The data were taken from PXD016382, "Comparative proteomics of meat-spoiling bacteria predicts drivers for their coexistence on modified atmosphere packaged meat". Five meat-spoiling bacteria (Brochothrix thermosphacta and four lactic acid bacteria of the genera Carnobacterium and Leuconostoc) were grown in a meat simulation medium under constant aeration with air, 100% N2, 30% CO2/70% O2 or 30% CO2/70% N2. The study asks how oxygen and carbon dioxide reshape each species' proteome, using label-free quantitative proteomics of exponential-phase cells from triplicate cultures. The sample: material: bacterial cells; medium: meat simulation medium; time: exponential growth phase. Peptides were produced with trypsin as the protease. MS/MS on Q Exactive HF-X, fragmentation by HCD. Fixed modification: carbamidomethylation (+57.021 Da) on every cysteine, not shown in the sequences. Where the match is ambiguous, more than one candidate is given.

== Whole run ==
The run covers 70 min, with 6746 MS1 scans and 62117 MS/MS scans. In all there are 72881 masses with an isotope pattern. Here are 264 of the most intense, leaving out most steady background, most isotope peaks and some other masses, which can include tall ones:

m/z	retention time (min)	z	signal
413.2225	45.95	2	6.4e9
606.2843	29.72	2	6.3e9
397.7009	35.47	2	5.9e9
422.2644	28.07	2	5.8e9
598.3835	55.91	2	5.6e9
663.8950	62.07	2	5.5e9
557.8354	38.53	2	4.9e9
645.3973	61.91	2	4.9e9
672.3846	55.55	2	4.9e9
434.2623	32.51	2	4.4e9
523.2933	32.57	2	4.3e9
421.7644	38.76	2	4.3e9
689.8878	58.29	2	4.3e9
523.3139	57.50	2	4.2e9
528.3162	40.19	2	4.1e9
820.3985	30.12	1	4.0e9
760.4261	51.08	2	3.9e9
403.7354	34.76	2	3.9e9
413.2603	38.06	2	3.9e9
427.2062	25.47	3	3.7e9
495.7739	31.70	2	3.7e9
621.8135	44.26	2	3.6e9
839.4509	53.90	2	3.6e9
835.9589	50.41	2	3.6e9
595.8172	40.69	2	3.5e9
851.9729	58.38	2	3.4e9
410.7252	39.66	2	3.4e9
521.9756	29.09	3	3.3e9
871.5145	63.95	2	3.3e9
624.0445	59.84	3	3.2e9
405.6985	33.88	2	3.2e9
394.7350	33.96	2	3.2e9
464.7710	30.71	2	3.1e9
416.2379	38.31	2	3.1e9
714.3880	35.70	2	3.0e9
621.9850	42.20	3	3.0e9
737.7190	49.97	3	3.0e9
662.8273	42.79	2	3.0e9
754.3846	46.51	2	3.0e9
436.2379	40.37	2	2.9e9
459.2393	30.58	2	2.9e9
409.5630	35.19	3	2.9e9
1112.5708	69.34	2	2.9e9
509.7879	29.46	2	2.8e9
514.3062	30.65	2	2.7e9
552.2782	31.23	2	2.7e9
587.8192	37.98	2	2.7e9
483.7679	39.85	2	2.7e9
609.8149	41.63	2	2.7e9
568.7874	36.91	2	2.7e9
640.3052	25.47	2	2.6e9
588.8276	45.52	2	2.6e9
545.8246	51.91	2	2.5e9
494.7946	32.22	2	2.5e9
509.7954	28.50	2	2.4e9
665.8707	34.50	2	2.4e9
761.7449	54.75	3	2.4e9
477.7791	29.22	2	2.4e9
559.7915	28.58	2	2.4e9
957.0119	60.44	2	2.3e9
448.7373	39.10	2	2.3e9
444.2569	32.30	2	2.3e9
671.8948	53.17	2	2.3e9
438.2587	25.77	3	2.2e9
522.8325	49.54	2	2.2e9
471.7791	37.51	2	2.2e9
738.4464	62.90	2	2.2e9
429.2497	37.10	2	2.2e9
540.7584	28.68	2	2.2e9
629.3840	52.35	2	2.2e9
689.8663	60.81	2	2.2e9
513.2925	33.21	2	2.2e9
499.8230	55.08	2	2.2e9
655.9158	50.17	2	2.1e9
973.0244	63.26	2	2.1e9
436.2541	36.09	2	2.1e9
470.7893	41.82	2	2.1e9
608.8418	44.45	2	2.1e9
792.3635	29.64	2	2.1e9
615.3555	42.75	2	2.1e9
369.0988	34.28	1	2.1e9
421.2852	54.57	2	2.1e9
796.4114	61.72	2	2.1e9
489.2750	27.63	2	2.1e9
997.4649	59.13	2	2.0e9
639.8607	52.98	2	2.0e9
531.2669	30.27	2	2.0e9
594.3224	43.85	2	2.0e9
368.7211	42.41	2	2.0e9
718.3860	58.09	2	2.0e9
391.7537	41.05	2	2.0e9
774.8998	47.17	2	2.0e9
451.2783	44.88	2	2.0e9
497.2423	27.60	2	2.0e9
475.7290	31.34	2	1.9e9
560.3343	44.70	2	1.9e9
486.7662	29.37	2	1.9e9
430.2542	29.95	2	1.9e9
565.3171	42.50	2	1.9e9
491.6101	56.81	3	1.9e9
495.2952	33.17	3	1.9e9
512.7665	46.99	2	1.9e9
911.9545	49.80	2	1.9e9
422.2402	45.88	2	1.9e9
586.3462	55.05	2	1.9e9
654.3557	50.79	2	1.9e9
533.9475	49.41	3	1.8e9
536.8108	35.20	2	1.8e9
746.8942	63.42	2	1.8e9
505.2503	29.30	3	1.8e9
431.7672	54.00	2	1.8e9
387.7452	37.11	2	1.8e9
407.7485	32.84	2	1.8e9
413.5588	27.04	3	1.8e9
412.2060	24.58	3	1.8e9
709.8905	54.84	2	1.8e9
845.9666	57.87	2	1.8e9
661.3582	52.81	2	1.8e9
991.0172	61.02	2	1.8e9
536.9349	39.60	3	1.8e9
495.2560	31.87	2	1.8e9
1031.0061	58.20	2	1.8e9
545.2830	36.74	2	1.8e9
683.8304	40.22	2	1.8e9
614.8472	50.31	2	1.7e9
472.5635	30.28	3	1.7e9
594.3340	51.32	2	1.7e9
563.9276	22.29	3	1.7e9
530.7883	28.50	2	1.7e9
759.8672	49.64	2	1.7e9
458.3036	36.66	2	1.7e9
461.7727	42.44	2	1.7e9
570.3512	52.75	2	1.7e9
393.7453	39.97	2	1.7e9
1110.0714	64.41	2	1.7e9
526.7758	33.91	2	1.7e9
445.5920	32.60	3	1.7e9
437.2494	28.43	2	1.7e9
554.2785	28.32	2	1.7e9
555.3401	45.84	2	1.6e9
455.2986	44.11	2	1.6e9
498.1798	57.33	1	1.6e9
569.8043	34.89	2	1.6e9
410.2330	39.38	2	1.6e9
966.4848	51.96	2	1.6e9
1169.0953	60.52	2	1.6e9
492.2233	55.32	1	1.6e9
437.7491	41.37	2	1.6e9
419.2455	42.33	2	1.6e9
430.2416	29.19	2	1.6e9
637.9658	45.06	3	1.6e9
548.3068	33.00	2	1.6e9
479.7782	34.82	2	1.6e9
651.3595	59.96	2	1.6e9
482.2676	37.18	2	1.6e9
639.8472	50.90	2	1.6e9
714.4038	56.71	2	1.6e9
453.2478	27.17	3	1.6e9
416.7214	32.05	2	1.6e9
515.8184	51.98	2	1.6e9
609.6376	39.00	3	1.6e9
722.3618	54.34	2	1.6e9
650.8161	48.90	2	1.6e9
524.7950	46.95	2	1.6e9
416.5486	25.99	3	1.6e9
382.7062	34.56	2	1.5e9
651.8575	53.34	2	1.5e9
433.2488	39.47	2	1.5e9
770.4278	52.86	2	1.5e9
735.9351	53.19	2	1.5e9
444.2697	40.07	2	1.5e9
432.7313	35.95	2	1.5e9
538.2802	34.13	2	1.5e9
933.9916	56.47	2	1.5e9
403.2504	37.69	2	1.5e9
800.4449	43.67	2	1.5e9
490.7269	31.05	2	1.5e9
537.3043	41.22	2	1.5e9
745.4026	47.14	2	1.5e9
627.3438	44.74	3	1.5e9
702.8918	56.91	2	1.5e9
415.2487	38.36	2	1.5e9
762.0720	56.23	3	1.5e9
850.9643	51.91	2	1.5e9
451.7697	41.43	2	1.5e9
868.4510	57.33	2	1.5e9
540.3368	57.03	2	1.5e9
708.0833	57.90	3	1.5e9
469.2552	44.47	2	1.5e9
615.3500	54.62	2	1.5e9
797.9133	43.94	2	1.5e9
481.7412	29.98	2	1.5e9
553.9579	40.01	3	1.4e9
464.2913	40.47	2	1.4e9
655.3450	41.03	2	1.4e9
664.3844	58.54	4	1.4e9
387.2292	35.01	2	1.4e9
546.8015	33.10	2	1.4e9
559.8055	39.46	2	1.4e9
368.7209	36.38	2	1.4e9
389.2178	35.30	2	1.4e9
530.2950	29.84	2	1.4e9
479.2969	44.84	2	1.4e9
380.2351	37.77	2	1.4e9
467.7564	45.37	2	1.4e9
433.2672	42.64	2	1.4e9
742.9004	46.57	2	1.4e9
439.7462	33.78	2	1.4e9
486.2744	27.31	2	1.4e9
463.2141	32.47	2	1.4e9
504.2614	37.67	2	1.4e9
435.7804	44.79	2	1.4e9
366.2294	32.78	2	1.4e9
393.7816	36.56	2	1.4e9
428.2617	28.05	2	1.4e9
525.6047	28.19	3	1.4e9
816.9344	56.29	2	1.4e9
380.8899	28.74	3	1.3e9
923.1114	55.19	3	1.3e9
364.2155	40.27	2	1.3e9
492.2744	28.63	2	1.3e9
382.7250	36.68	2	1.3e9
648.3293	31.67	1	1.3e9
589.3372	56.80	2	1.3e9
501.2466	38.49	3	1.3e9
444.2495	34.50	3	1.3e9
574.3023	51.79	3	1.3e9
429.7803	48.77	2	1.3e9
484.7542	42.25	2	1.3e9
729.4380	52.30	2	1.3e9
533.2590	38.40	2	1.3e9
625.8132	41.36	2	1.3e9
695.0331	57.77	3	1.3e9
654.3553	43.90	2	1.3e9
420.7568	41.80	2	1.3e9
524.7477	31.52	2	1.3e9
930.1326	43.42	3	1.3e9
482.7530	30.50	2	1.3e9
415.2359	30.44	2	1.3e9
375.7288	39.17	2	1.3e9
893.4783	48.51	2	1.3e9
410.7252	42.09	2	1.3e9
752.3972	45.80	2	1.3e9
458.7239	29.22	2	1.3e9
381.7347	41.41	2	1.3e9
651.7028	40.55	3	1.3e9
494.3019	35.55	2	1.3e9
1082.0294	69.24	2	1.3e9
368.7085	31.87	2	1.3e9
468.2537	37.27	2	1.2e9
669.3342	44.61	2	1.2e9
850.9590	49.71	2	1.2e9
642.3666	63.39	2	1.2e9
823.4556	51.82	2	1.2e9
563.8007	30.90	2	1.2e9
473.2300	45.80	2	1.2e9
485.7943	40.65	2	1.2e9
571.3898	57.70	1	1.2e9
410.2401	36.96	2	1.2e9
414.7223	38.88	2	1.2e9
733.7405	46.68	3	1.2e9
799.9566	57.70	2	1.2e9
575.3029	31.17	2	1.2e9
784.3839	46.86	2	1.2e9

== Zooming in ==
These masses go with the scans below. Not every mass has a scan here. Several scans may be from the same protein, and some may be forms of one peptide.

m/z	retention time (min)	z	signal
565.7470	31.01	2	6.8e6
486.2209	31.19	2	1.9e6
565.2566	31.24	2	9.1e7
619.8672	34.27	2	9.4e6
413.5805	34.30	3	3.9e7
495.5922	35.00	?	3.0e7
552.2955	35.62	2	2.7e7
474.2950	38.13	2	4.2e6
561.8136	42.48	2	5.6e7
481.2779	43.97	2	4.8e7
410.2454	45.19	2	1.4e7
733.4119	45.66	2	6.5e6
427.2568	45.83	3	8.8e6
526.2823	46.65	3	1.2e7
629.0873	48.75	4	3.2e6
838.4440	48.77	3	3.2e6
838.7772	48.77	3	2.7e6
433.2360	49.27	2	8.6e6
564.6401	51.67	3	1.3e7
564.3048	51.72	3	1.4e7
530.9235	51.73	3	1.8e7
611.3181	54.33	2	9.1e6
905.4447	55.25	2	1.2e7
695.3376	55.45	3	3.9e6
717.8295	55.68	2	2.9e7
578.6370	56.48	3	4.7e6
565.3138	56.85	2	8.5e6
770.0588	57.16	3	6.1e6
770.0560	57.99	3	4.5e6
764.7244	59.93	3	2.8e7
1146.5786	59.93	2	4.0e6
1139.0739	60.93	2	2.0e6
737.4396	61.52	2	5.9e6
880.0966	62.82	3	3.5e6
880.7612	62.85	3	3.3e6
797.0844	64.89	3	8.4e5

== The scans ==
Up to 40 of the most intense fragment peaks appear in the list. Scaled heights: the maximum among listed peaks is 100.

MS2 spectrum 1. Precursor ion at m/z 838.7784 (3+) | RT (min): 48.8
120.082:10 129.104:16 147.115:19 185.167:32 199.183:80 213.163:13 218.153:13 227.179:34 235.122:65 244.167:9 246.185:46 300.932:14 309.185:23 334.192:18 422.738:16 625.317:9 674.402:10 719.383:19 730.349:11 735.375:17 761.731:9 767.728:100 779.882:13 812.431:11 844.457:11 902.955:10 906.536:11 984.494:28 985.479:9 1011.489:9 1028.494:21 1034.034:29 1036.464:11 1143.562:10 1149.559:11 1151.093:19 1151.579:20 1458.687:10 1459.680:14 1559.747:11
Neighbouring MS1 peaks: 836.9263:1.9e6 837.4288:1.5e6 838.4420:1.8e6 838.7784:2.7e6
Plausible peptides: {"VIPHVYSSIIDATTGDTRPEDVK via the M+1 peak": "90%"}
Annotated peaks: y(1)-H2O (129.104), y(1) (147.115), a(2) (185.167), b(2) (213.163), y(2) (246.185), int PHV (334.192), y(7)^2 (422.738), y(20)^3 (735.375), y(21)^3 (767.728), y(7) (844.457), y(17)^2 (902.955), y(18)^2 (984.494), y(19)^2 (1034.034), y(21)^2 (1151.093)

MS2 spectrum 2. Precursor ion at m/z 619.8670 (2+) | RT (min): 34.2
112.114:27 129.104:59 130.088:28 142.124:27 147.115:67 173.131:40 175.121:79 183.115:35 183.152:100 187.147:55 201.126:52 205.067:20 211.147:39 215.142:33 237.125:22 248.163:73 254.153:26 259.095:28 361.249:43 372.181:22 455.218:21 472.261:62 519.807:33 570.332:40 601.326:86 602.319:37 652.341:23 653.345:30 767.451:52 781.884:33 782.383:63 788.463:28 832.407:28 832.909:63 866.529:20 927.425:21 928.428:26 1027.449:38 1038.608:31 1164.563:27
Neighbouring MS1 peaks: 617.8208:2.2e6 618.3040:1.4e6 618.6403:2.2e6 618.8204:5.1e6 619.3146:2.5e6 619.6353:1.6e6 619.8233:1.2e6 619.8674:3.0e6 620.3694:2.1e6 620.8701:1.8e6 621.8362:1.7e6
Plausible peptides: {"VTATVHQELIK": "90%"}
Annotated peaks: y(1)-H2O (129.104), y(1)-NH3 (130.088), y(1) (147.115), a(2) (173.131), b(2)-H2O (183.115), b(2) (201.126), b(3)-H2O (254.153), y(9)^2 (519.807), y(10)^2 (570.332), y(6) (767.451), y(9) (1038.608)

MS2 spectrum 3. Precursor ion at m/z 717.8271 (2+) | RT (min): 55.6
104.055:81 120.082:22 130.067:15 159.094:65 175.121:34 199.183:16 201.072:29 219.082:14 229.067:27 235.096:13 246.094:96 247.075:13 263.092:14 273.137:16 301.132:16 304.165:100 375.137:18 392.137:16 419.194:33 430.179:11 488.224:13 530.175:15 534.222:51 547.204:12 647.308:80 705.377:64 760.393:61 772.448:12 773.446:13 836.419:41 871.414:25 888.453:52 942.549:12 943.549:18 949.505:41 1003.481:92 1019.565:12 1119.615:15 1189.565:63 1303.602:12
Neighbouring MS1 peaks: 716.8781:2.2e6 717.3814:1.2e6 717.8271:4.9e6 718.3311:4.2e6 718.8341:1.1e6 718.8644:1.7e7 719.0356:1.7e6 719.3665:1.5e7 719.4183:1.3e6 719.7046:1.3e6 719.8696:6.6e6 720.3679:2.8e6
Plausible peptides: {"MNWDQLLDDER": "99%"}
Annotated peaks: imm. M (104.055), imm. W (159.094), y(1) (175.121), b(2)-NH3 (229.067), b(2) (246.094), int NW-CO (273.137), int NW (301.132), y(2) (304.165), y(3) (419.194), int WDQ (430.179), b(4)-NH3 (530.175), y(4) (534.222), b(4) (547.204), y(5) (647.308), y(6) (760.393), y(7) (888.453), y(8) (1003.481), y(9) (1189.565), y(10) (1303.602)

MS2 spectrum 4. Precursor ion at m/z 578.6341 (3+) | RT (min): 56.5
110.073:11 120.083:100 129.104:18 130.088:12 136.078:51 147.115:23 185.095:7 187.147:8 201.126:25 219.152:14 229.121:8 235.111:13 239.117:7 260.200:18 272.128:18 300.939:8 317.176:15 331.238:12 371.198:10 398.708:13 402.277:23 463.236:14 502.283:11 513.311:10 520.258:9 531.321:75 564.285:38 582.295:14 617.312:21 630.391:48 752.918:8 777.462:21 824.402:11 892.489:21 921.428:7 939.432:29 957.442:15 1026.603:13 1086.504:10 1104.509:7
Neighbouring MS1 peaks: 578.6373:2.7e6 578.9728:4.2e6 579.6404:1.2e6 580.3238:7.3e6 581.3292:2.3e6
Plausible peptides: {"ETIHTPYDFVEAAIK": "90%"}
Annotated peaks: imm. H (110.073), imm. F (120.083), y(1)-H2O (129.104), y(1)-NH3 (130.088), imm. Y (136.078), y(1) (147.115), int VE-CO (201.126), int VE (229.121), int HT (239.117), y(2) (260.200), int EAA (272.128), y(3) (331.238), int VEAA (371.198), y(4) (402.277), b(4)-H2O (463.236), y(5)-H2O (513.311), y(5) (531.321), b(5)-H2O (564.285), b(5) (582.295), y(6) (630.391), y(7) (777.462), b(7)-H2O (824.402), y(8) (892.489), b(8)-H2O (939.432), b(8) (957.442), b(9)-H2O (1086.504), b(9) (1104.509)

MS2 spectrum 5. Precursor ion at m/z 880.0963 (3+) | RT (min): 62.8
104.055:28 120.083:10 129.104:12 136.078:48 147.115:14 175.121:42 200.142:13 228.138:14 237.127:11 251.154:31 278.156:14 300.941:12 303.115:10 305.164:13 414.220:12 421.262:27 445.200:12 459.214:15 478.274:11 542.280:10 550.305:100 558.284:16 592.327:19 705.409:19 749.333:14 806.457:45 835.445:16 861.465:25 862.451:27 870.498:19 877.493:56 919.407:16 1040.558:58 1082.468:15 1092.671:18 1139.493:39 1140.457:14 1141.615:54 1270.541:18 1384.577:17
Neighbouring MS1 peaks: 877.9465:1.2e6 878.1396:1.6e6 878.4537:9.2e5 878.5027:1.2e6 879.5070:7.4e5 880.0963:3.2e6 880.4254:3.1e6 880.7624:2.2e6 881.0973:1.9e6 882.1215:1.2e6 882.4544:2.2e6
Plausible peptides: {"LHYQFDDYGMNLTYATLNSIMK": "99%"}
Annotated peaks: imm. M (104.055), imm. F (120.083), y(1)-H2O (129.104), imm. Y (136.078), y(1) (147.115), int NL-CO (200.142), int NL (228.138), b(2) (251.154), y(2) (278.156), int GMN (303.115), b(3) (414.220), y(4) (478.274), b(4) (542.280), y(5) (592.327), y(6) (705.409), b(12)^2 (749.333), y(7) (806.457), y(8) (877.493), b(7) (919.407), y(9) (1040.558), b(8) (1082.468), b(9) (1139.493), y(10) (1141.615), b(10) (1270.541), b(11) (1384.577)

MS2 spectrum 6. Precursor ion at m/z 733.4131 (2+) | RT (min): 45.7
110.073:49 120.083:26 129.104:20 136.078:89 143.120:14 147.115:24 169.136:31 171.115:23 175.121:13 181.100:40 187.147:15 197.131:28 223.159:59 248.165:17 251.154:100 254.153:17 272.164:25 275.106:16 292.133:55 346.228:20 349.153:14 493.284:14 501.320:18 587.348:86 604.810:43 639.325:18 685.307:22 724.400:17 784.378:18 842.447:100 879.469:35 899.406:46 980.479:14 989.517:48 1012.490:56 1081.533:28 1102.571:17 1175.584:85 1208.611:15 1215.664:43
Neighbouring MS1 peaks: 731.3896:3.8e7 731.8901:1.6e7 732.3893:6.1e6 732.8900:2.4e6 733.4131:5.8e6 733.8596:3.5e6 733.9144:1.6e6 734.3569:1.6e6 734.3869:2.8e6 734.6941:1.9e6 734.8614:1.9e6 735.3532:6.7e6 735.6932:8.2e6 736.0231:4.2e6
Plausible peptides: {"HLLETGLDPELTK": "99%"}
Annotated peaks: imm. H (110.073), y(1)-H2O (129.104), y(1) (147.115), a(2) (223.159), y(2) (248.165), b(2) (251.154), int TGL-H2O (254.153), int TGL (272.164), b(3)-H2O (346.228), b(4) (493.284), y(5) (587.348), precursor-H2O^2 (724.400), b(8) (879.469), y(10) (1102.571), y(11) (1215.664)

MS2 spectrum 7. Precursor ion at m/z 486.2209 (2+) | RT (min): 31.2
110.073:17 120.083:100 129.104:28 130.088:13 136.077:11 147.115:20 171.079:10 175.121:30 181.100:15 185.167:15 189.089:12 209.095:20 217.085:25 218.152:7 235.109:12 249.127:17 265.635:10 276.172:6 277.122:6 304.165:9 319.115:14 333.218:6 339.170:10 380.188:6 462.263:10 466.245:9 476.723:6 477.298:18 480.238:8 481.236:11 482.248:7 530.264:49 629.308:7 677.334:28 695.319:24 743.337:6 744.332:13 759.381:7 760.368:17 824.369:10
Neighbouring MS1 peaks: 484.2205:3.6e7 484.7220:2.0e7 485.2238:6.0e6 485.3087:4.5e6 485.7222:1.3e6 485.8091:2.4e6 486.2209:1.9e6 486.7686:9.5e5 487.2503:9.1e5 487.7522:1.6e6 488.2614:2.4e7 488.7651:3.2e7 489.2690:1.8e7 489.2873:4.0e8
Plausible peptides: {"FENDYQR": "90%"}
Annotated peaks: imm. F (120.083), imm. Y (136.077), y(1) (175.121), a(2) (249.127), b(2) (277.122), y(3) (466.245), y(5) (695.319), y(6) (824.369)

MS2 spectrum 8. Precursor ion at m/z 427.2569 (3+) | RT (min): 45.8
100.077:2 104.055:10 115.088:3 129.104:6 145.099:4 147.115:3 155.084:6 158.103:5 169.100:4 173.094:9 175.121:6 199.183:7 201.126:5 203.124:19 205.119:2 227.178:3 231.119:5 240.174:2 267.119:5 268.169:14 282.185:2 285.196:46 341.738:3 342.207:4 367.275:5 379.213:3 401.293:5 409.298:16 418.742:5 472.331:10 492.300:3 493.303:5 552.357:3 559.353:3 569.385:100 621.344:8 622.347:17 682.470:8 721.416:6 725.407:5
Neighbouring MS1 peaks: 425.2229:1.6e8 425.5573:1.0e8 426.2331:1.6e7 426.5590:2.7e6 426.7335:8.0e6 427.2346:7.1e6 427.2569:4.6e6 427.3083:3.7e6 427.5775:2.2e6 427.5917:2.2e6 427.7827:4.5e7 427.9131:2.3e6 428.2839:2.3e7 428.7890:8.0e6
Plausible peptides: {"AADGHIVLGVLSK": "60%", "something unlisted": "40%"}
Annotated peaks: a(2) (115.088), y(1) (147.115)

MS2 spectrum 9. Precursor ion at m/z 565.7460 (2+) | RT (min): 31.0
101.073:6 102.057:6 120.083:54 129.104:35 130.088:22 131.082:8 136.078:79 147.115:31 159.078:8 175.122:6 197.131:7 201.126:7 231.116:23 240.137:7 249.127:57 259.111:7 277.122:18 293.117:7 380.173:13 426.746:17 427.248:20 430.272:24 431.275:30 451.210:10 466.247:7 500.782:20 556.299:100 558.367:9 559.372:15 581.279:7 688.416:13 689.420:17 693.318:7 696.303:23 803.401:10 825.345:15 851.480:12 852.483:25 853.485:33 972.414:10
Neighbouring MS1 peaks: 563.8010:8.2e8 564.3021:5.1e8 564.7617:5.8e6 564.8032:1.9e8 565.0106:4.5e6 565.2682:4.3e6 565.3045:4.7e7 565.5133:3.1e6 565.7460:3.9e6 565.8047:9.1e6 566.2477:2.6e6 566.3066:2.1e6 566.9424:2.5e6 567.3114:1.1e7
Plausible peptides: {"SAFEN[Deamidated]DYQR": "90%"}
Annotated peaks: imm. Q (101.073), imm. E (102.057), imm. F (120.083), a(2) (131.082), imm. Y (136.078), b(2) (159.078), y(1) (175.122), y(3) (466.247), y(4) (581.279), y(5) (696.303), y(6) (825.345), y(7) (972.414)

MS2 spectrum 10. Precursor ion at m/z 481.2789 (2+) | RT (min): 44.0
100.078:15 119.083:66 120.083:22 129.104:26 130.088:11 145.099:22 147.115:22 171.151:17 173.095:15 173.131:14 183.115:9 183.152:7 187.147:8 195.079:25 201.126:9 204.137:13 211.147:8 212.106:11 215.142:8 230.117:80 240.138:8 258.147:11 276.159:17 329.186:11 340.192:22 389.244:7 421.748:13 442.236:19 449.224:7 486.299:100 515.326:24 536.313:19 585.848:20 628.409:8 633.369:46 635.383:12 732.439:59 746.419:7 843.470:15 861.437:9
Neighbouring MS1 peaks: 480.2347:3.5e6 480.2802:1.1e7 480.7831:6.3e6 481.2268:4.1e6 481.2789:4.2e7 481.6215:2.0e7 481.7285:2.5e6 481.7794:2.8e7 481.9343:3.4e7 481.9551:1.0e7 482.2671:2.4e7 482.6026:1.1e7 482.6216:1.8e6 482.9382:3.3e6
Plausible peptides: {"TQVFPLEK": "99%"}
Annotated peaks: imm. F (120.083), y(1)-H2O (129.104), y(1)-NH3 (130.088), y(1) (147.115), int PL-CO (183.152), int PL (211.147), b(2)-H2O (212.106), b(2) (230.117), y(2)-H2O (258.147), y(2) (276.159), b(3) (329.186), int PLE (340.192), y(3) (389.244), y(7)-H2O^2 (421.748), y(4) (486.299), y(5) (633.369), y(6) (732.439), y(7)-NH3 (843.470)

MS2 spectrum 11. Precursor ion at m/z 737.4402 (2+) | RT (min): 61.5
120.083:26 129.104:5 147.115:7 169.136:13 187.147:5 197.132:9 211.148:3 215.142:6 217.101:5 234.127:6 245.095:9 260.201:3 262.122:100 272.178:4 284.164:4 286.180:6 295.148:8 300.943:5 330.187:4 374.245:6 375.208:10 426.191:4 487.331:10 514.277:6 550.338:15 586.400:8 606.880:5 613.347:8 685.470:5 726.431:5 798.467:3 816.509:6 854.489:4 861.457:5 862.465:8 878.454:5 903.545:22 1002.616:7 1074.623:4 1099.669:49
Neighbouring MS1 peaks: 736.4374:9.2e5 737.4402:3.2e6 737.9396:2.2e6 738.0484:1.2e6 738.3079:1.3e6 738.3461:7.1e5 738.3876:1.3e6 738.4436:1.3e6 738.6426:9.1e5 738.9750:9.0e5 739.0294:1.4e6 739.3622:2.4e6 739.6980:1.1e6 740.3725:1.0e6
Plausible peptides: {"FNLPVSMVVIQVK": "99%"}
Annotated peaks: imm. F (120.083), y(1)-H2O (129.104), y(1) (147.115), int PV-CO (169.136), int PV (197.132), int LP (211.148), a(2) (234.127), b(2)-NH3 (245.095), b(2) (262.122), int PVS (284.164), int MVV (330.187), y(3) (374.245), b(3) (375.208), y(4) (487.331), int PVSMV (514.277), y(10)^2 (550.338), y(5) (586.400), y(11)^2 (606.880), int PVSMVV (613.347), y(6) (685.470), y(7) (816.509), y(8) (903.545), y(9) (1002.616), y(10) (1099.669)

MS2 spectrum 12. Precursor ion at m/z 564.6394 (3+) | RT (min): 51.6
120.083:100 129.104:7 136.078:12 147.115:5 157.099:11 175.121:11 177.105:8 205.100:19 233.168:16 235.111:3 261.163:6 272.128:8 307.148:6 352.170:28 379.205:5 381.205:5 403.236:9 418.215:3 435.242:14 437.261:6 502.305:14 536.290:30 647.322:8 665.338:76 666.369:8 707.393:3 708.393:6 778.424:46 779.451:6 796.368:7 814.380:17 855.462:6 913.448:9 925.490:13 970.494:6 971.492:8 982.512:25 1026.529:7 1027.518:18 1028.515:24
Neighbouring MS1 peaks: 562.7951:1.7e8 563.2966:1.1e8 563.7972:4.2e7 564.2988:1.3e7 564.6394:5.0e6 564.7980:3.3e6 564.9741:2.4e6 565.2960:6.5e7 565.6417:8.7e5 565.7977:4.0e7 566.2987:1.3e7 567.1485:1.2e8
Plausible peptides: {"EAIRDNDVLYVLDR via the M+1 peak": "90%"}
Annotated peaks: imm. Y (136.078), y(1) (175.121), y(3) (403.236), y(4) (502.305), b(7)-H2O (796.368), b(7) (814.380), b(8) (913.448), b(9) (1026.529)

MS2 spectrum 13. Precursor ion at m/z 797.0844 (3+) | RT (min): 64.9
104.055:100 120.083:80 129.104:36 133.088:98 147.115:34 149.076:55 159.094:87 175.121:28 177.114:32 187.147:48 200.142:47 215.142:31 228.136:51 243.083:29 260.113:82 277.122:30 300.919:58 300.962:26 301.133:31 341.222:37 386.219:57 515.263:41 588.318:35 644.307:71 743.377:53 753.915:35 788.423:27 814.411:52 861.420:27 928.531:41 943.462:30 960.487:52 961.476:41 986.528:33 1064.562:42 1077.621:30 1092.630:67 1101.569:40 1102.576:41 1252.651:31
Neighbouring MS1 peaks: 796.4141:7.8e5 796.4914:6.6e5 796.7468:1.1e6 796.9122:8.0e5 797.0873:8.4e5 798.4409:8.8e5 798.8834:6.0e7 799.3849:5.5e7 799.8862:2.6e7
Plausible peptides: {"KGIVTVAQMLEEFEAVEEPNR": "90%"}
Annotated peaks: imm. M (104.055), imm. F (120.083), y(1) (175.121), y(3) (386.219), y(4) (515.263), y(5) (644.307), y(6) (743.377), b(14)^2 (788.423), y(7) (814.411), b(9) (928.531), y(8) (943.462)

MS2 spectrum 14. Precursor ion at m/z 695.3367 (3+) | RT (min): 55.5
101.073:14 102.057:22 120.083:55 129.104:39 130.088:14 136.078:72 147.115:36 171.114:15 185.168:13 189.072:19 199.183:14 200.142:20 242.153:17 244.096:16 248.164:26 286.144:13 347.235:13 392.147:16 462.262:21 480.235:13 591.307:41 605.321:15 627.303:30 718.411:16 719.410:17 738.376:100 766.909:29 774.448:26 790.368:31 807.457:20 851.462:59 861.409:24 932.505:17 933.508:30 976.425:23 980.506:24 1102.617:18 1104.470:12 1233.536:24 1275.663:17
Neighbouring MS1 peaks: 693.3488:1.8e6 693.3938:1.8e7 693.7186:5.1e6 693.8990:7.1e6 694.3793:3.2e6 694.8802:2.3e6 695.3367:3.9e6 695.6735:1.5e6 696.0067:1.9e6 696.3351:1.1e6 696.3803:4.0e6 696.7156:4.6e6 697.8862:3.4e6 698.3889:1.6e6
Plausible peptides: {"KMGYFYADQELFEDVTK": "99%"}
Annotated peaks: imm. Q (101.073), imm. E (102.057), imm. F (120.083), y(1)-H2O (129.104), y(1)-NH3 (130.088), imm. Y (136.078), y(1) (147.115), int MG (189.072), int DQ (244.096), y(2) (248.164), y(3) (347.235), int FED (392.147), y(4) (462.262), b(4) (480.235), y(5) (591.307), b(5) (627.303), y(6) (738.376), b(6) (790.368), y(7) (851.462), b(7) (861.409), y(8) (980.506), b(10) (1233.536)

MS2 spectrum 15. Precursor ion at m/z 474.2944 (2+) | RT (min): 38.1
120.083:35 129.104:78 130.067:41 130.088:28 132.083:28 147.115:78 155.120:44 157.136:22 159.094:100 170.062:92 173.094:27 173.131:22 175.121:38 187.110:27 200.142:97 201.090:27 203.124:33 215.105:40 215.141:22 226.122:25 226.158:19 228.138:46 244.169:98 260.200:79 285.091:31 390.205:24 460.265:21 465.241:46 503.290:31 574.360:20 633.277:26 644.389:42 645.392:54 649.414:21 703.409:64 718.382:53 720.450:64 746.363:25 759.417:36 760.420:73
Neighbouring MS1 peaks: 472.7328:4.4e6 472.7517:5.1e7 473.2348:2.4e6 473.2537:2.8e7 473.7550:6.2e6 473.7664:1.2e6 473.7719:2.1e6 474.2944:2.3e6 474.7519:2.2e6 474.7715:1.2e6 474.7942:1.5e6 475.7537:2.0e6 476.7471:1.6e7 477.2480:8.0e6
Plausible peptides: {"NLAIFNKK": "90%"}
Annotated peaks: imm. F (120.083), y(1)-H2O (129.104), y(1)-NH3 (130.088), y(1) (147.115), a(2) (200.142), b(2) (228.138), y(5) (649.414), y(6)-NH3 (703.409), y(6) (720.450)

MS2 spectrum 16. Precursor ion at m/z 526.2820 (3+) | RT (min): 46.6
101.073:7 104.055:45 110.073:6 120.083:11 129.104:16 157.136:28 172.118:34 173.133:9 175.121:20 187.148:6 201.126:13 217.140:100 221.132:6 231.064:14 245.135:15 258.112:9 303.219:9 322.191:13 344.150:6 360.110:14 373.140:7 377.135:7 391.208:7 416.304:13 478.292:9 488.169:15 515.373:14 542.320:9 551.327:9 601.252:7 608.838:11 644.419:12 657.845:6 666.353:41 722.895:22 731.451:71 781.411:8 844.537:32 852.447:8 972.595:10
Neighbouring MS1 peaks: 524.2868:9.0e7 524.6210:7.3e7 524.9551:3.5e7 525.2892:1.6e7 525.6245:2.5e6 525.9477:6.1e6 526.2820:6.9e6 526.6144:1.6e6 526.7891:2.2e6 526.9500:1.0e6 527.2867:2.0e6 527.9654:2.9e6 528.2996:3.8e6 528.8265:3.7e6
Plausible peptides: {"MLDDEQISEVIKR via the M+1 peak": "99%"}
Annotated peaks: imm. Q (101.073), imm. M (104.055), int IS-CO (173.133), y(1) (175.121), int IS (201.126), a(2) (217.140), int DD (231.064), b(2) (245.135), int EQ (258.112), y(2) (303.219), int LDD (344.150), int DDE (360.110), int DEQ (373.140), y(3) (416.304), y(8)-NH3^2 (478.292), int DDEQ (488.169), y(4) (515.373), y(9)-H2O^2 (542.320), y(9)^2 (551.327), y(10)^2 (608.838), y(5) (644.419), y(11)-NH3^2 (657.845), y(11)^2 (666.353), y(12)^2 (722.895), y(6) (731.451), y(7) (844.537), y(8) (972.595)

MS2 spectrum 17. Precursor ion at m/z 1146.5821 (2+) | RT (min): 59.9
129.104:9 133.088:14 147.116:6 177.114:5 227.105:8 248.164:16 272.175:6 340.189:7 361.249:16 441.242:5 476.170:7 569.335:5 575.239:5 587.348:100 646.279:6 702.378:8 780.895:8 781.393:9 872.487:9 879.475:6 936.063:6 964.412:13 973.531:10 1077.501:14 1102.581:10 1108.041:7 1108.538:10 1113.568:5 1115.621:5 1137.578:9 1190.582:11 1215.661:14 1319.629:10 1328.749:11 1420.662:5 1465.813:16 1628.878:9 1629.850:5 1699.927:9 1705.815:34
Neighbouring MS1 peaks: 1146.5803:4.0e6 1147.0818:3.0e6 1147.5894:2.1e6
Relative to scan 6, the neutral mass is about 826.34 Da heavier. Shared peaks include scan 6's y(1), y(2), y(5), y(10) and y(11). Shifted by that mass: that scan's b(2) to 1077.501 (b(10) here), b(4) to 1319.629 (b(12) here), b(8) to 1705.815 (b(16) here).
Plausible peptides: {"SMGSMVAYHLLETGLDPELTK": "99%"}
Annotated peaks: y(1)-H2O (129.104), y(1) (147.116), int PE (227.105), y(2) (248.164), int PEL (340.189), y(3) (361.249), int PELT (441.242), b(5)-H2O (476.170), y(5)-H2O (569.335), b(6)-H2O (575.239), y(5) (587.348), b(7)-H2O (646.279), y(6) (702.378), y(8) (872.487), b(9) (964.412), y(9) (973.531), b(10) (1077.501), y(10) (1102.581), precursor-H2O^2 (1137.578), b(11) (1190.582), y(11) (1215.661), b(12) (1319.629), y(12) (1328.749), b(13) (1420.662), y(13) (1465.813), y(14) (1628.878), y(15) (1699.927), b(16) (1705.815)

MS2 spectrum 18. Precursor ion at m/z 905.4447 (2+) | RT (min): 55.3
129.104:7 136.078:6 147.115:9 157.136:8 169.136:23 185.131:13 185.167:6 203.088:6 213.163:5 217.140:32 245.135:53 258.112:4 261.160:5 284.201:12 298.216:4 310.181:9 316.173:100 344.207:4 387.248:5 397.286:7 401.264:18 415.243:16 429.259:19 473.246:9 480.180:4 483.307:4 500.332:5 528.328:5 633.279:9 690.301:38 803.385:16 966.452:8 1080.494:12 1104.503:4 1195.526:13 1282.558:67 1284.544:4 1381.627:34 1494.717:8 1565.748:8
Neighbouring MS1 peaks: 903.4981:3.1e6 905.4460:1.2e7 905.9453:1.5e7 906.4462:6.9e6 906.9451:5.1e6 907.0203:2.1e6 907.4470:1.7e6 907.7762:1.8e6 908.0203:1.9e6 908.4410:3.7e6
Plausible peptides: {"LMALVSDNYIGCYYK": "99%"}
Annotated peaks: y(1)-H2O (129.104), imm. Y (136.078), y(1) (147.115), int AL-CO (157.136), int AL (185.131), int LV-CO (185.167), int MA (203.088), int LV (213.163), a(2) (217.140), b(2) (245.135), int ALV (284.201), y(2) (310.181), b(3) (316.173), a(4) (401.264), int MALV (415.243), b(4) (429.259), y(3) (473.246), int SDNY (480.180), a(5) (500.332), b(5) (528.328), y(4) (633.279), y(5) (690.301), y(6) (803.385), y(7) (966.452), y(8) (1080.494), y(9) (1195.526), y(10) (1282.558), y(11) (1381.627), y(12) (1494.717), y(13) (1565.748)

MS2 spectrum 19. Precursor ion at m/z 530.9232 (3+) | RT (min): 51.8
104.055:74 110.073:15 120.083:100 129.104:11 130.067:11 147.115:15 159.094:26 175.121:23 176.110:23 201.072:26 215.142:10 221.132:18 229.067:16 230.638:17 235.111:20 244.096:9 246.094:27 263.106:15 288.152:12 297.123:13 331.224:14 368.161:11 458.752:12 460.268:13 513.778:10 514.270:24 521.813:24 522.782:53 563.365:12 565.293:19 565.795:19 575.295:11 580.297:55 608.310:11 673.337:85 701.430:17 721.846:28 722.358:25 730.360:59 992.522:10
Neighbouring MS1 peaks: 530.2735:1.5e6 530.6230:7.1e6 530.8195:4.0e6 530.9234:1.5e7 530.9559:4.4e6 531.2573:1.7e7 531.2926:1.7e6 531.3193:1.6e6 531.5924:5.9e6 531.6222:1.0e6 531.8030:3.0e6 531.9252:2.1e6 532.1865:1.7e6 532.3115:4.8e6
Compared with scan 3, this peptide measures about 156.11 Da heavier. The peaks in common include scan 3's b(2) and y(1). Shifted by that mass: that scan's y(2) to 460.268 (y(3) here), y(3) to 575.295 (y(4) here).
Plausible peptides: {"MNWDQLLDDERR": "99%"}
Annotated peaks: imm. M (104.055), imm. W (159.094), y(1) (175.121), b(2)-NH3 (229.067), y(3)^2 (230.638), int DQ (244.096), b(2) (246.094), y(4)^2 (288.152), y(2) (331.224), y(7)^2 (458.752), y(3) (460.268), y(8)-H2O^2 (513.778), y(8)-NH3^2 (514.270), y(8)^2 (522.782), y(4) (575.295), y(9)^2 (580.297), y(10)^2 (673.337), y(11)-NH3^2 (721.846), y(11)^2 (730.360)

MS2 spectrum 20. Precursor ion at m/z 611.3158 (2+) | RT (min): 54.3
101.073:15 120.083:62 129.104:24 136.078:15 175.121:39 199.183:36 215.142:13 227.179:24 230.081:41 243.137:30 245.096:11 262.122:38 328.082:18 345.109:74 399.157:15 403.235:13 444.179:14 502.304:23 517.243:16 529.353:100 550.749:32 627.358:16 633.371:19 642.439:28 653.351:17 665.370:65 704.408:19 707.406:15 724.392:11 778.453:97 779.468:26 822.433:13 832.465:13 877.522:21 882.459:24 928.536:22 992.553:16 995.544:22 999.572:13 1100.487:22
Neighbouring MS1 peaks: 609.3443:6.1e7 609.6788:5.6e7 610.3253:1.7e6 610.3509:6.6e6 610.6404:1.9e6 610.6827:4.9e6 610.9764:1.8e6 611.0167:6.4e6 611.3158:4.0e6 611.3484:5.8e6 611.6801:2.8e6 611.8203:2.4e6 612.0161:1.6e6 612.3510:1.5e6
Plausible peptides: {"DNDVLYVLDR": "99%"}
Annotated peaks: imm. Y (136.078), y(1) (175.121), b(2) (230.081), b(3)-NH3 (328.082), b(3) (345.109), y(3) (403.235), b(4) (444.179), y(4) (502.304), y(5) (665.370), y(6) (778.453), y(7) (877.522), y(8) (992.553)
Probable co-eluting peptide: KLLDYAQAGDNIGALLR/3 at m/z 611.01, with y(5) (529.353), b(5) (633.371), y(6) (642.439), b(6) (704.408), b(7) (832.465), y(9) (928.536), y(10) (999.572)

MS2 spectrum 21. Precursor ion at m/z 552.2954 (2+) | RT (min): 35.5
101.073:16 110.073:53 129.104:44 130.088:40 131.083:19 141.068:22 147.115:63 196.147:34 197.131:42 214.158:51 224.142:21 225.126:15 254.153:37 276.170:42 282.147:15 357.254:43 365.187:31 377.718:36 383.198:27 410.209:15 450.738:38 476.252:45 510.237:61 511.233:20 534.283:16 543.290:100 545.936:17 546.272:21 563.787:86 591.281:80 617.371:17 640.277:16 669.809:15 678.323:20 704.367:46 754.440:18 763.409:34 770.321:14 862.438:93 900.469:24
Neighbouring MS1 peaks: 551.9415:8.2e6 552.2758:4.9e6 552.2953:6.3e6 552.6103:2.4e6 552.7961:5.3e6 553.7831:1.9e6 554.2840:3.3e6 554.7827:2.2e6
Plausible peptides: {"QLGTLDAETR": "99%"}
Annotated peaks: a(1) (101.073), a(2) (214.158), b(2)-H2O (224.142), b(2)-NH3 (225.126), y(2) (276.170), b(3)-NH3 (282.147), b(4)-NH3 (383.198), y(4) (476.252), precursor-H2O^2 (543.290), y(5) (591.281), y(6) (704.367), y(8) (862.438)

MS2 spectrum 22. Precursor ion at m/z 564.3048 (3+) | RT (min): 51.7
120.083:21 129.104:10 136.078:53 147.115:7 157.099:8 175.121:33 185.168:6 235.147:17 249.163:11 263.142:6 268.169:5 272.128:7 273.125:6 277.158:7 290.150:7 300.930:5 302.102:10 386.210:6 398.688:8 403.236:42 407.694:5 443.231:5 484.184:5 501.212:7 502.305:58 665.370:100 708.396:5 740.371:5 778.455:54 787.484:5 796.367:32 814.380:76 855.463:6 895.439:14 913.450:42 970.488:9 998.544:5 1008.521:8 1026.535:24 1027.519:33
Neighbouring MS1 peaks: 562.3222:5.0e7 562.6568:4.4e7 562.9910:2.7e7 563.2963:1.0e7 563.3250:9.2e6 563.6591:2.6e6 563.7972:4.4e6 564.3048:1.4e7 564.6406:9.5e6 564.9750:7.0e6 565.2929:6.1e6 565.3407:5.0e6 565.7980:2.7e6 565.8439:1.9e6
Compared with scan 20, this peptide measures about 469.28 Da heavier. Shared peaks include that scan's y(1), y(3), y(4), y(5) and y(6). Moved by the same mass: scan 20's b(3) to 814.380 (b(7) here), b(4) to 913.450 (b(8) here).
Plausible peptides: {"EAIRDNDVLYVLDR": "99%"}
Annotated peaks: imm. Y (136.078), y(1) (175.121), int YV-CO (235.147), int LY-CO (249.163), int YV (263.142), y(2)-NH3 (273.125), int LY (277.158), y(2) (290.150), y(3)-NH3 (386.210), b(7)-H2O^2 (398.688), y(3) (403.236), b(7)^2 (407.694), int RDND (501.212), y(4) (502.305), y(5) (665.370), y(6) (778.455), b(7)-H2O (796.367), b(7) (814.380), b(8)-H2O (895.439), b(8) (913.450), a(9) (998.544), b(9)-H2O (1008.521), b(9) (1026.535)

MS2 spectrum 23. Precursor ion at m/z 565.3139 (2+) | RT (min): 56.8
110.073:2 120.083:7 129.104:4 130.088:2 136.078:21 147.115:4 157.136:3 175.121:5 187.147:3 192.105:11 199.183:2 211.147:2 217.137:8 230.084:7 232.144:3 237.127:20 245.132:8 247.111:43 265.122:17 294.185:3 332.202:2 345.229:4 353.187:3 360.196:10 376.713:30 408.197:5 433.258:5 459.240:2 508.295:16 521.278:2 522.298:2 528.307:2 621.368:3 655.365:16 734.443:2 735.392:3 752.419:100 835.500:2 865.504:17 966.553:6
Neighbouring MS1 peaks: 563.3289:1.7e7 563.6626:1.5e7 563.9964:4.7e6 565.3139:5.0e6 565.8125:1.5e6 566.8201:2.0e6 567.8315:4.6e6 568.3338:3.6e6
Plausible peptides: {"YTLPFYLGR": "99%"}
Annotated peaks: imm. F (120.083), imm. Y (136.078), y(1) (175.121), int LP (211.147), int PF-CO (217.137), y(2) (232.144), a(2) (237.127), int PF (245.132), b(2)-H2O (247.111), b(2) (265.122), y(3) (345.229), b(3)-H2O (360.196), y(6)^2 (376.713), int PFY (408.197), y(7)^2 (433.258), y(4) (508.295), y(5) (655.365), y(6)-NH3 (735.392), y(6) (752.419), y(7) (865.504), y(8) (966.553)

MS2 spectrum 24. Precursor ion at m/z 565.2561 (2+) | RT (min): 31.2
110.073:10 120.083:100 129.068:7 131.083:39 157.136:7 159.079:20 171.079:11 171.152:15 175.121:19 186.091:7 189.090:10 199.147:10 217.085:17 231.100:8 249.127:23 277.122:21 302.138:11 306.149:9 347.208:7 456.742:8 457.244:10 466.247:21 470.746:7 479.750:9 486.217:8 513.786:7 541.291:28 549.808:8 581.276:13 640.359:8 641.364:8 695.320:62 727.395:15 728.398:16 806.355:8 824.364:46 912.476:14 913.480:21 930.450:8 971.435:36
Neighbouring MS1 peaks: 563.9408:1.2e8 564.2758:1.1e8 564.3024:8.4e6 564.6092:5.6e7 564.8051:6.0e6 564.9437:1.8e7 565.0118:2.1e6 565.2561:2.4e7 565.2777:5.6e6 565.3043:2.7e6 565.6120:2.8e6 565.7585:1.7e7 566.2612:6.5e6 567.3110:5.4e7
Relative to scan 9, this peptide measures about 0.98 Da lighter. Shared peaks include that scan's b(2), y(1), y(3) and y(4). Moved by the same mass: scan 9's y(5) to 695.320, y(6) to 824.364, y(7) to 971.435.
Plausible peptides: {"SAFENDYQR": "99%"}
Annotated peaks: imm. F (120.083), a(2) (131.083), b(2) (159.079), y(1) (175.121), int FE-CO (249.127), int FE (277.122), b(3) (306.149), y(3) (466.247), y(7)^2 (486.217), y(4) (581.276), y(5) (695.320), y(6)-H2O (806.355), y(6) (824.364), y(7) (971.435)
Probable co-eluting peptide: TDM[Oxidation]TEAIGQSVGHTAR/3 at m/z 563.94, with b(2) (217.085), y(3) (347.208), y(5) (541.291), y(6) (640.359), y(7) (727.395), y(9) (912.476)

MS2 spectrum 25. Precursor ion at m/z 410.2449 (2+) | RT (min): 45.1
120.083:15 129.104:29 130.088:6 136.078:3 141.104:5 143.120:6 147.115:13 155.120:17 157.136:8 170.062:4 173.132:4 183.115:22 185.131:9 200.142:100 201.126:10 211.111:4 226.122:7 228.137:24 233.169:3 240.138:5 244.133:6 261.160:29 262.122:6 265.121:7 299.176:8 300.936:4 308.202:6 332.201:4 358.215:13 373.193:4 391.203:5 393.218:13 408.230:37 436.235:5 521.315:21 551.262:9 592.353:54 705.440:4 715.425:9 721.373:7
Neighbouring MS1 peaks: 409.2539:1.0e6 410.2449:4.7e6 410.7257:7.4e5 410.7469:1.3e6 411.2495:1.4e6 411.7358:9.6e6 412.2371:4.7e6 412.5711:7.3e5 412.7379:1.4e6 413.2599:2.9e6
Relative to scan 15, the neutral mass is about 128.10 Da lighter. The peaks in common include scan 15's b(2) and y(1). Moved by the same mass: that scan's y(5) to 521.315 (y(4) here), y(6) to 592.353 (y(5) here).
Plausible peptides: {"NLAIFNK": "99%"}
Annotated peaks: imm. F (120.083), y(1)-H2O (129.104), y(1)-NH3 (130.088), y(1) (147.115), int LA-CO (157.136), int LA (185.131), a(2) (200.142), b(2)-NH3 (211.111), b(2) (228.137), y(2)-NH3 (244.133), y(2) (261.160), int FN (262.122), b(3) (299.176), int AIF (332.201), y(3)-NH3 (391.203), y(3) (408.230), y(4) (521.315), y(5) (592.353), y(6) (705.440)

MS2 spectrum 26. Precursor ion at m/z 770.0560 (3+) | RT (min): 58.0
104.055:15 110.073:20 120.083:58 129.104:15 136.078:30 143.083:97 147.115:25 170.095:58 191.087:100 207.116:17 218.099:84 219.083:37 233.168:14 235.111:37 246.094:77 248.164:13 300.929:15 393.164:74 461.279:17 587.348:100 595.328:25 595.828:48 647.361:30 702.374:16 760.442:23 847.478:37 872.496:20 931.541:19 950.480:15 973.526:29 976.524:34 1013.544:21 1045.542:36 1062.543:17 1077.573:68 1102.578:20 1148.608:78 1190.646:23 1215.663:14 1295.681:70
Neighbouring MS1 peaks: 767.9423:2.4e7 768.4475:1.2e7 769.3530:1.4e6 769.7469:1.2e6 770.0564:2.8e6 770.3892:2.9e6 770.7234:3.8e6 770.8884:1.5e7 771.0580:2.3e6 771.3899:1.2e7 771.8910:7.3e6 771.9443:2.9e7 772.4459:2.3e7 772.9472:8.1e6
Relative to scan 17, the neutral mass is about 16.00 Da heavier. Recurring here: scan 17's y(1), y(2), y(5), y(6), y(9), y(10) and y(11).
Plausible peptides: {"SMGSM[Oxidation]VAYHLLETGLDPELTK": "90%"}
Annotated peaks: imm. M (104.055), imm. H (110.073), y(1)-H2O (129.104), imm. Y (136.078), y(1) (147.115), a(2) (191.087), b(2) (219.083), y(2) (248.164), y(5) (587.348), y(6) (702.374), y(9) (973.526), y(19)-CH4SO^2 (1013.544), y(19)^2 (1045.542), y(10) (1102.578), y(11) (1215.663)

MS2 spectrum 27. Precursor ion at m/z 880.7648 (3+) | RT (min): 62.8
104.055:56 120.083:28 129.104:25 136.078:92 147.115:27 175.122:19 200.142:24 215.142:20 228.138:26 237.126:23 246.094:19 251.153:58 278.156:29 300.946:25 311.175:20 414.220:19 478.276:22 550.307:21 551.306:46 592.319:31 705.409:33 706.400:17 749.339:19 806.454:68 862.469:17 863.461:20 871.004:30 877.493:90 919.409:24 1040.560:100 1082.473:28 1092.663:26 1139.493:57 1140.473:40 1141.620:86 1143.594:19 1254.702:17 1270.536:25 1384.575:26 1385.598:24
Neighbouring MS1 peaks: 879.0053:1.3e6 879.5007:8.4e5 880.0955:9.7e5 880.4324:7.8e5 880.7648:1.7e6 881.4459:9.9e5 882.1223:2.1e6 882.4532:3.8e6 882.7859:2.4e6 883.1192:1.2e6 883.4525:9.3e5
Plausible peptides: {"LHYQFDDYGMNLTYATLNSIMK via the M+2 peak": "99%"}
Annotated peaks: imm. M (104.055), imm. F (120.083), y(1)-H2O (129.104), imm. Y (136.078), y(1) (147.115), int NL-CO (200.142), int LT (215.142), int NL (228.138), int MN (246.094), b(2) (251.153), y(2) (278.156), b(3) (414.220), y(4) (478.276), y(5) (592.319), y(6) (705.409), b(12)^2 (749.339), y(7) (806.454), y(8) (877.493), b(7) (919.409), y(9) (1040.560), b(8) (1082.473), b(9) (1139.493), y(10) (1141.620), y(11) (1254.702), b(10) (1270.536), b(11) (1384.575)

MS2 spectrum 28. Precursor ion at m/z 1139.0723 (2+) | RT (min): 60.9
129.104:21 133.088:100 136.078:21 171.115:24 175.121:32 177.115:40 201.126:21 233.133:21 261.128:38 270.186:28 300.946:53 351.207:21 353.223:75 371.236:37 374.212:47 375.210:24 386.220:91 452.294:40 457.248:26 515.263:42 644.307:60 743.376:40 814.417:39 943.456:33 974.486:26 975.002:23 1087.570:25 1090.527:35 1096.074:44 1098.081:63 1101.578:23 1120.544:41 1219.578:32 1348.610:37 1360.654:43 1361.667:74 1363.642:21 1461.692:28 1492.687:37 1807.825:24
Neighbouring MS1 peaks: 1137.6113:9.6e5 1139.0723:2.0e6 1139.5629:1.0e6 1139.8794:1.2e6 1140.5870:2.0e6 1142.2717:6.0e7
Against scan 13, the neutral mass is about 112.10 Da lighter. Recurring here: that scan's y(1), y(3), y(4), y(5), y(6), y(7) and y(8).
Plausible peptides: {"GIVTVAQM[Oxidation]LEEFEAVEEPNR": "99%"}
Annotated peaks: b(2) (171.115), y(1) (175.121), int VT (201.126), int M[Oxidation]L-CO (233.133), int M[Oxidation]L (261.128), b(3) (270.186), b(4)-H2O (353.223), b(4) (371.236), y(3) (386.220), b(5)-H2O (452.294), y(4) (515.263), y(5) (644.307), y(6) (743.376), y(7) (814.417), y(8) (943.456), y(9) (1090.527), y(10) (1219.578), y(11) (1348.610), y(12) (1461.692), y(15) (1807.825)

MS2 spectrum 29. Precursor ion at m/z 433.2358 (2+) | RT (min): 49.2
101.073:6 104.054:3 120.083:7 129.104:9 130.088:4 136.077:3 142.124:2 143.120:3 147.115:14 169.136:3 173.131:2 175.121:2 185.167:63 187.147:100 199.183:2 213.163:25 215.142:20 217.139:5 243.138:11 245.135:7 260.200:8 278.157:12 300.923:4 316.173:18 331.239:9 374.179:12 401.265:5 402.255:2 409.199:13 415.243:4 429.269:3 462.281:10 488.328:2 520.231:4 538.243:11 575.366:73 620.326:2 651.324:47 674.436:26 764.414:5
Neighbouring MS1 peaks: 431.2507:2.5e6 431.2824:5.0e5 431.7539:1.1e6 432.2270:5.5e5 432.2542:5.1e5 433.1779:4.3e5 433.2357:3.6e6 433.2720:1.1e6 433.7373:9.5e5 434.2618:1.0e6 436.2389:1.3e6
Plausible peptides: {"TLLEMMK": "99%"}
Annotated peaks: imm. M (104.054), y(1)-H2O (129.104), y(1)-NH3 (130.088), y(1) (147.115), a(2) (187.147), b(2) (215.142), int LE (243.138), y(2) (278.157), int LEM (374.179), y(3) (409.199), y(4)-H2O (520.231), y(4) (538.243), y(5) (651.324), y(6) (764.414)

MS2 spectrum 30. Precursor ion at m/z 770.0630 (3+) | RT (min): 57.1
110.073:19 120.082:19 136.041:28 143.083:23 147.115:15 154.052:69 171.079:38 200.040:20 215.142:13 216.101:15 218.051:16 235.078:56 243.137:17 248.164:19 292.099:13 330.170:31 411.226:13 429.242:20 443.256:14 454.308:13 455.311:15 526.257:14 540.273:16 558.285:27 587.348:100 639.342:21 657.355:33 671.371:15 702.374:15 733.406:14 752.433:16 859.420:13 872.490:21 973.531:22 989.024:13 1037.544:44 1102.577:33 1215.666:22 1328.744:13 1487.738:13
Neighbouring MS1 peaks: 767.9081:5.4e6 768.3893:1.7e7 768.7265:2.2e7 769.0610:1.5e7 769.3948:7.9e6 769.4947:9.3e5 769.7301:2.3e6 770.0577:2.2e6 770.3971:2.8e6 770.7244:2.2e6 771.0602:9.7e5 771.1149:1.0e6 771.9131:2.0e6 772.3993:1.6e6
Same precursor as scan 26. A modification may sit on another residue here, which would move the fragments between the two sites. Recurring here: scan 26's y(1), y(2), y(5), y(6), y(9), y(10) and y(11).
Plausible peptides: {"SM[Oxidation]GSMVAYHLLETGLDPELTK": "90%"}
Annotated peaks: imm. H (110.073), y(1) (147.115), b(2)-CH4SO (171.079), int LT (215.142), b(2) (235.078), int LE (243.137), y(2) (248.164), b(3) (292.099), y(5) (587.348), y(6) (702.374), y(13)^2 (733.406), y(8) (872.490), y(9) (973.531), y(19)^2 (1037.544), y(10) (1102.577), y(11) (1215.666), y(12) (1328.744)

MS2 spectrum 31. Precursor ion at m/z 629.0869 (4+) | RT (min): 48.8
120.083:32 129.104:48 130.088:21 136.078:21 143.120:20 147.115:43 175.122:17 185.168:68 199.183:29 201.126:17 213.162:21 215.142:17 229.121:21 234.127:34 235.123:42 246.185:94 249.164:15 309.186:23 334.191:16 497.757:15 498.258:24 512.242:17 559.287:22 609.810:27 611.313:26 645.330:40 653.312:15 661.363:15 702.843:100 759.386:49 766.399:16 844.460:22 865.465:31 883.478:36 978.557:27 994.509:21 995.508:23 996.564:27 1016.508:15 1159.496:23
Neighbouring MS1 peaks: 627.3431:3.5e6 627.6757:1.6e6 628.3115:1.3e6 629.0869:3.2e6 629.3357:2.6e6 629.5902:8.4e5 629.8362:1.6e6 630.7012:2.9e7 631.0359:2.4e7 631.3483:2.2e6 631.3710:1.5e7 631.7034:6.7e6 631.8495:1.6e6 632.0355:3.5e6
Plausible peptides: {"VIPHVYSSIIDATTGDTRPEDVK": "99%"}
Annotated peaks: y(1)-H2O (129.104), y(1)-NH3 (130.088), imm. Y (136.078), y(1) (147.115), a(2) (185.168), int SI (201.126), b(2) (213.162), int ID (229.121), int PH (235.123), y(2) (246.185), int PHV (334.191), y(10)^2 (559.287), y(11)^2 (609.810), y(12)^2 (645.330), y(13)^2 (702.843), y(14)^2 (759.386), y(7) (844.460), b(8)-H2O (865.465), b(8) (883.478), b(9)-H2O (978.557), b(9) (996.564), y(9) (1016.508)

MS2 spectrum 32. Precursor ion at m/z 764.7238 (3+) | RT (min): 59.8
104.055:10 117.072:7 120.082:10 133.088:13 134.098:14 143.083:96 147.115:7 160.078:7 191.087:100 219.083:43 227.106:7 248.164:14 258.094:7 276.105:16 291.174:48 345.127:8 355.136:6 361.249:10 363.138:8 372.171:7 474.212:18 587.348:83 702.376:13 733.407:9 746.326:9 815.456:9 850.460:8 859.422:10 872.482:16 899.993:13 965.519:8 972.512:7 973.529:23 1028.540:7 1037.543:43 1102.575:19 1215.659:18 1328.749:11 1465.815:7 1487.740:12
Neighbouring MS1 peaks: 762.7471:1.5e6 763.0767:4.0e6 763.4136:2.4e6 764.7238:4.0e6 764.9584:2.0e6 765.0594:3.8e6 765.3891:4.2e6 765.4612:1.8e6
Same neutral mass as scan 17, in a different charge state and at about the same time. The peaks in common include scan 17's y(5), y(6), y(8), y(9), y(10), y(11), y(12) and y(13).
Plausible peptides: {"SMGSMVAYHLLETGLDPELTK": "99%"}
Annotated peaks: imm. M (104.055), y(1) (147.115), a(2) (191.087), b(2) (219.083), int PE (227.106), y(2) (248.164), b(3)-H2O (258.094), b(3) (276.105), b(4)-H2O (345.127), y(3) (361.249), b(4) (363.138), int AYH (372.171), y(5) (587.348), y(6) (702.376), y(13)^2 (733.407), y(7) (815.456), y(15)^2 (850.460), y(8) (872.482), y(16)^2 (899.993), y(17)^2 (965.519), y(9) (973.529), y(19)-H2O^2 (1028.540), y(19)^2 (1037.543), y(10) (1102.575), y(11) (1215.659), y(12) (1328.749), y(13) (1465.815)

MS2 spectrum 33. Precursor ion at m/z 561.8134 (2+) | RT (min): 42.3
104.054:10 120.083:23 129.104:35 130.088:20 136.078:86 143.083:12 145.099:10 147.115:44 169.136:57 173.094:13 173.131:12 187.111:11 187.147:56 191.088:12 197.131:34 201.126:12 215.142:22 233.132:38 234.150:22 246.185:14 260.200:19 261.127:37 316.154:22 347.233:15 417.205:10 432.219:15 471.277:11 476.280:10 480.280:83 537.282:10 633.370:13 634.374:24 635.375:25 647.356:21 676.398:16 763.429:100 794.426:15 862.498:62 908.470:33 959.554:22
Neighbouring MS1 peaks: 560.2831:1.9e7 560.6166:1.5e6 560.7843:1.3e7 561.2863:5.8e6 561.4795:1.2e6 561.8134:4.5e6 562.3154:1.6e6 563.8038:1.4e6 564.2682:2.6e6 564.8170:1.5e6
Plausible peptides: {"YPVSSLEISK": "99%"}
Annotated peaks: y(1)-H2O (129.104), y(1)-NH3 (130.088), imm. Y (136.078), y(1) (147.115), int PV-CO (169.136), int SL-CO (173.131), int VS (187.111), int PV (197.131), int SL (201.126), a(2) (233.132), y(2) (234.150), b(2) (261.127), y(3) (347.233), int SSLE (417.205), y(9)-H2O^2 (471.277), y(4) (476.280), y(9)^2 (480.280), y(6) (676.398), y(7) (763.429), y(8) (862.498), y(9) (959.554)

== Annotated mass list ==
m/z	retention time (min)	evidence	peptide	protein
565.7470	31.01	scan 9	SAFEN[Deamidated]DYQR	Deoxyguanosinetriphosphate triphosphohydrolase (A0A7Z8D1G7)
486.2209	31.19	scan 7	FENDYQR	Deoxyguanosinetriphosphate triphosphohydrolase (A0A7Z8D1G7)
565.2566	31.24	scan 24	SAFENDYQR	Deoxyguanosinetriphosphate triphosphohydrolase (A0A7Z8D1G7)
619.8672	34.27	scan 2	VTATVHQELIK	a variant or close relative of Deoxyguanosinetriphosphate triphosphohydrolase (A0A7Z8D1G7)
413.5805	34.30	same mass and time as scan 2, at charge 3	VTATVHQELIK	a variant or close relative of Deoxyguanosinetriphosphate triphosphohydrolase (A0A7Z8D1G7)
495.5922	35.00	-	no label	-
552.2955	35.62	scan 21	QLGTLDAETR	GGDEF domain-containing protein (A0A2R8A3K1)
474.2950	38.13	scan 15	NLAIFNKK	1,4-dihydroxy-2-naphthoate polyprenyltransferase (A0A7Z8G692)
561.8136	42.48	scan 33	YPVSSLEISK	Deoxyguanosinetriphosphate triphosphohydrolase (A0A7Z8D1G7)
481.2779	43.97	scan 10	TQVFPLEK	Deoxyguanosinetriphosphate triphosphohydrolase (A0A7Z8D1G7)
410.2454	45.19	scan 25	NLAIFNK	1,4-dihydroxy-2-naphthoate polyprenyltransferase (A0A7Z8G692)
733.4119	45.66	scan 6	HLLETGLDPELTK	Deoxyguanosinetriphosphate triphosphohydrolase (A0A7Z8D1G7)
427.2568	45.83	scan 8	AADGHIVLGVLSK (uncertain)	2-dehydro-3-deoxyphosphooctonate aldolase (A0A7Z8D0G7), if the peptide is right
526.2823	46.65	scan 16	MLDDEQISEVIKR via the M+1 peak	GGDEF domain-containing protein (A0A2R8A3K1)
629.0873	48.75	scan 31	VIPHVYSSIIDATTGDTRPEDVK	2-dehydro-3-deoxyphosphooctonate aldolase (A0A7Z8D0G7)
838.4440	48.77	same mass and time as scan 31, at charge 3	VIPHVYSSIIDATTGDTRPEDVK	2-dehydro-3-deoxyphosphooctonate aldolase (A0A7Z8D0G7)
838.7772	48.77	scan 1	VIPHVYSSIIDATTGDTRPEDVK via the M+1 peak	2-dehydro-3-deoxyphosphooctonate aldolase (A0A7Z8D0G7)
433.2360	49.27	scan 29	TLLEMMK	2-dehydro-3-deoxyphosphooctonate aldolase (A0A7Z8D0G7)
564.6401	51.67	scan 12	EAIRDNDVLYVLDR via the M+1 peak	GGDEF domain-containing protein (A0A2R8A3K1)
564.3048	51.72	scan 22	EAIRDNDVLYVLDR	GGDEF domain-containing protein (A0A2R8A3K1)
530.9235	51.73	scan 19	MNWDQLLDDERR	Deoxyguanosinetriphosphate triphosphohydrolase (A0A7Z8D1G7)
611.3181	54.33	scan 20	DNDVLYVLDR	GGDEF domain-containing protein (A0A2R8A3K1)
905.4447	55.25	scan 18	LMALVSDNYIGCYYK	Deoxyguanosinetriphosphate triphosphohydrolase (A0A7Z8D1G7)
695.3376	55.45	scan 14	KMGYFYADQELFEDVTK	Deoxyguanosinetriphosphate triphosphohydrolase (A0A7Z8D1G7)
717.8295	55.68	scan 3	MNWDQLLDDER	Deoxyguanosinetriphosphate triphosphohydrolase (A0A7Z8D1G7)
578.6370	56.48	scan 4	ETIHTPYDFVEAAIK	GGDEF domain-containing protein (A0A2R8A3K1)
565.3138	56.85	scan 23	YTLPFYLGR	1,4-dihydroxy-2-naphthoate polyprenyltransferase (A0A7Z8G692)
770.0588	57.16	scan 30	SM[Oxidation]GSMVAYHLLETGLDPELTK	Deoxyguanosinetriphosphate triphosphohydrolase (A0A7Z8D1G7)
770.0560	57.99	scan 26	SMGSM[Oxidation]VAYHLLETGLDPELTK	Deoxyguanosinetriphosphate triphosphohydrolase (A0A7Z8D1G7)
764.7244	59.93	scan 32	SMGSMVAYHLLETGLDPELTK	Deoxyguanosinetriphosphate triphosphohydrolase (A0A7Z8D1G7)
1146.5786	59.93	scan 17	SMGSMVAYHLLETGLDPELTK	Deoxyguanosinetriphosphate triphosphohydrolase (A0A7Z8D1G7)
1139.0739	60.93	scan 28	GIVTVAQM[Oxidation]LEEFEAVEEPNR	Deoxyguanosinetriphosphate triphosphohydrolase (A0A7Z8D1G7)
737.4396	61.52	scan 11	FNLPVSMVVIQVK	GGDEF domain-containing protein (A0A2R8A3K1)
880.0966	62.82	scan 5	LHYQFDDYGMNLTYATLNSIMK	Deoxyguanosinetriphosphate triphosphohydrolase (A0A7Z8D1G7)
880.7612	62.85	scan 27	LHYQFDDYGMNLTYATLNSIMK via the M+2 peak	Deoxyguanosinetriphosphate triphosphohydrolase (A0A7Z8D1G7)
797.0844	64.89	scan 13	KGIVTVAQMLEEFEAVEEPNR	Deoxyguanosinetriphosphate triphosphohydrolase (A0A7Z8D1G7)

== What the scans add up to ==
- Scans 1, 29 and 31: 2 peptides of 2-dehydro-3-deoxyphosphooctonate aldolase (CKN69_04290, A0A7Z8D0G7). These scans cover residues 213-242 of its 246 residues. Scan 8 may belong here too.
- Scans 2, 3, 5, 6, 7, 9, 10, 13, 14, 17, 18, 19, 24, 26, 27, 28, 30, 32 and 33: 14 peptides of Deoxyguanosinetriphosphate triphosphohydrolase (CKN69_04815, A0A7Z8D1G7) or of its close relatives.
- Scans 4, 11, 12, 16, 20, 21 and 22: 6 peptides of GGDEF domain-containing protein (CKN69_04570, A0A2R8A3K1). These scans cover residues 125-134, 155-167, 175-187, 194-207 and 261-275 of its 281 residues.
- Scans 15, 23 and 25: 3 peptides of 1,4-dihydroxy-2-naphthoate polyprenyltransferase (CKN69_03480, A0A7Z8G692). These scans cover residues 223-231 and 275-282 of its 313 residues.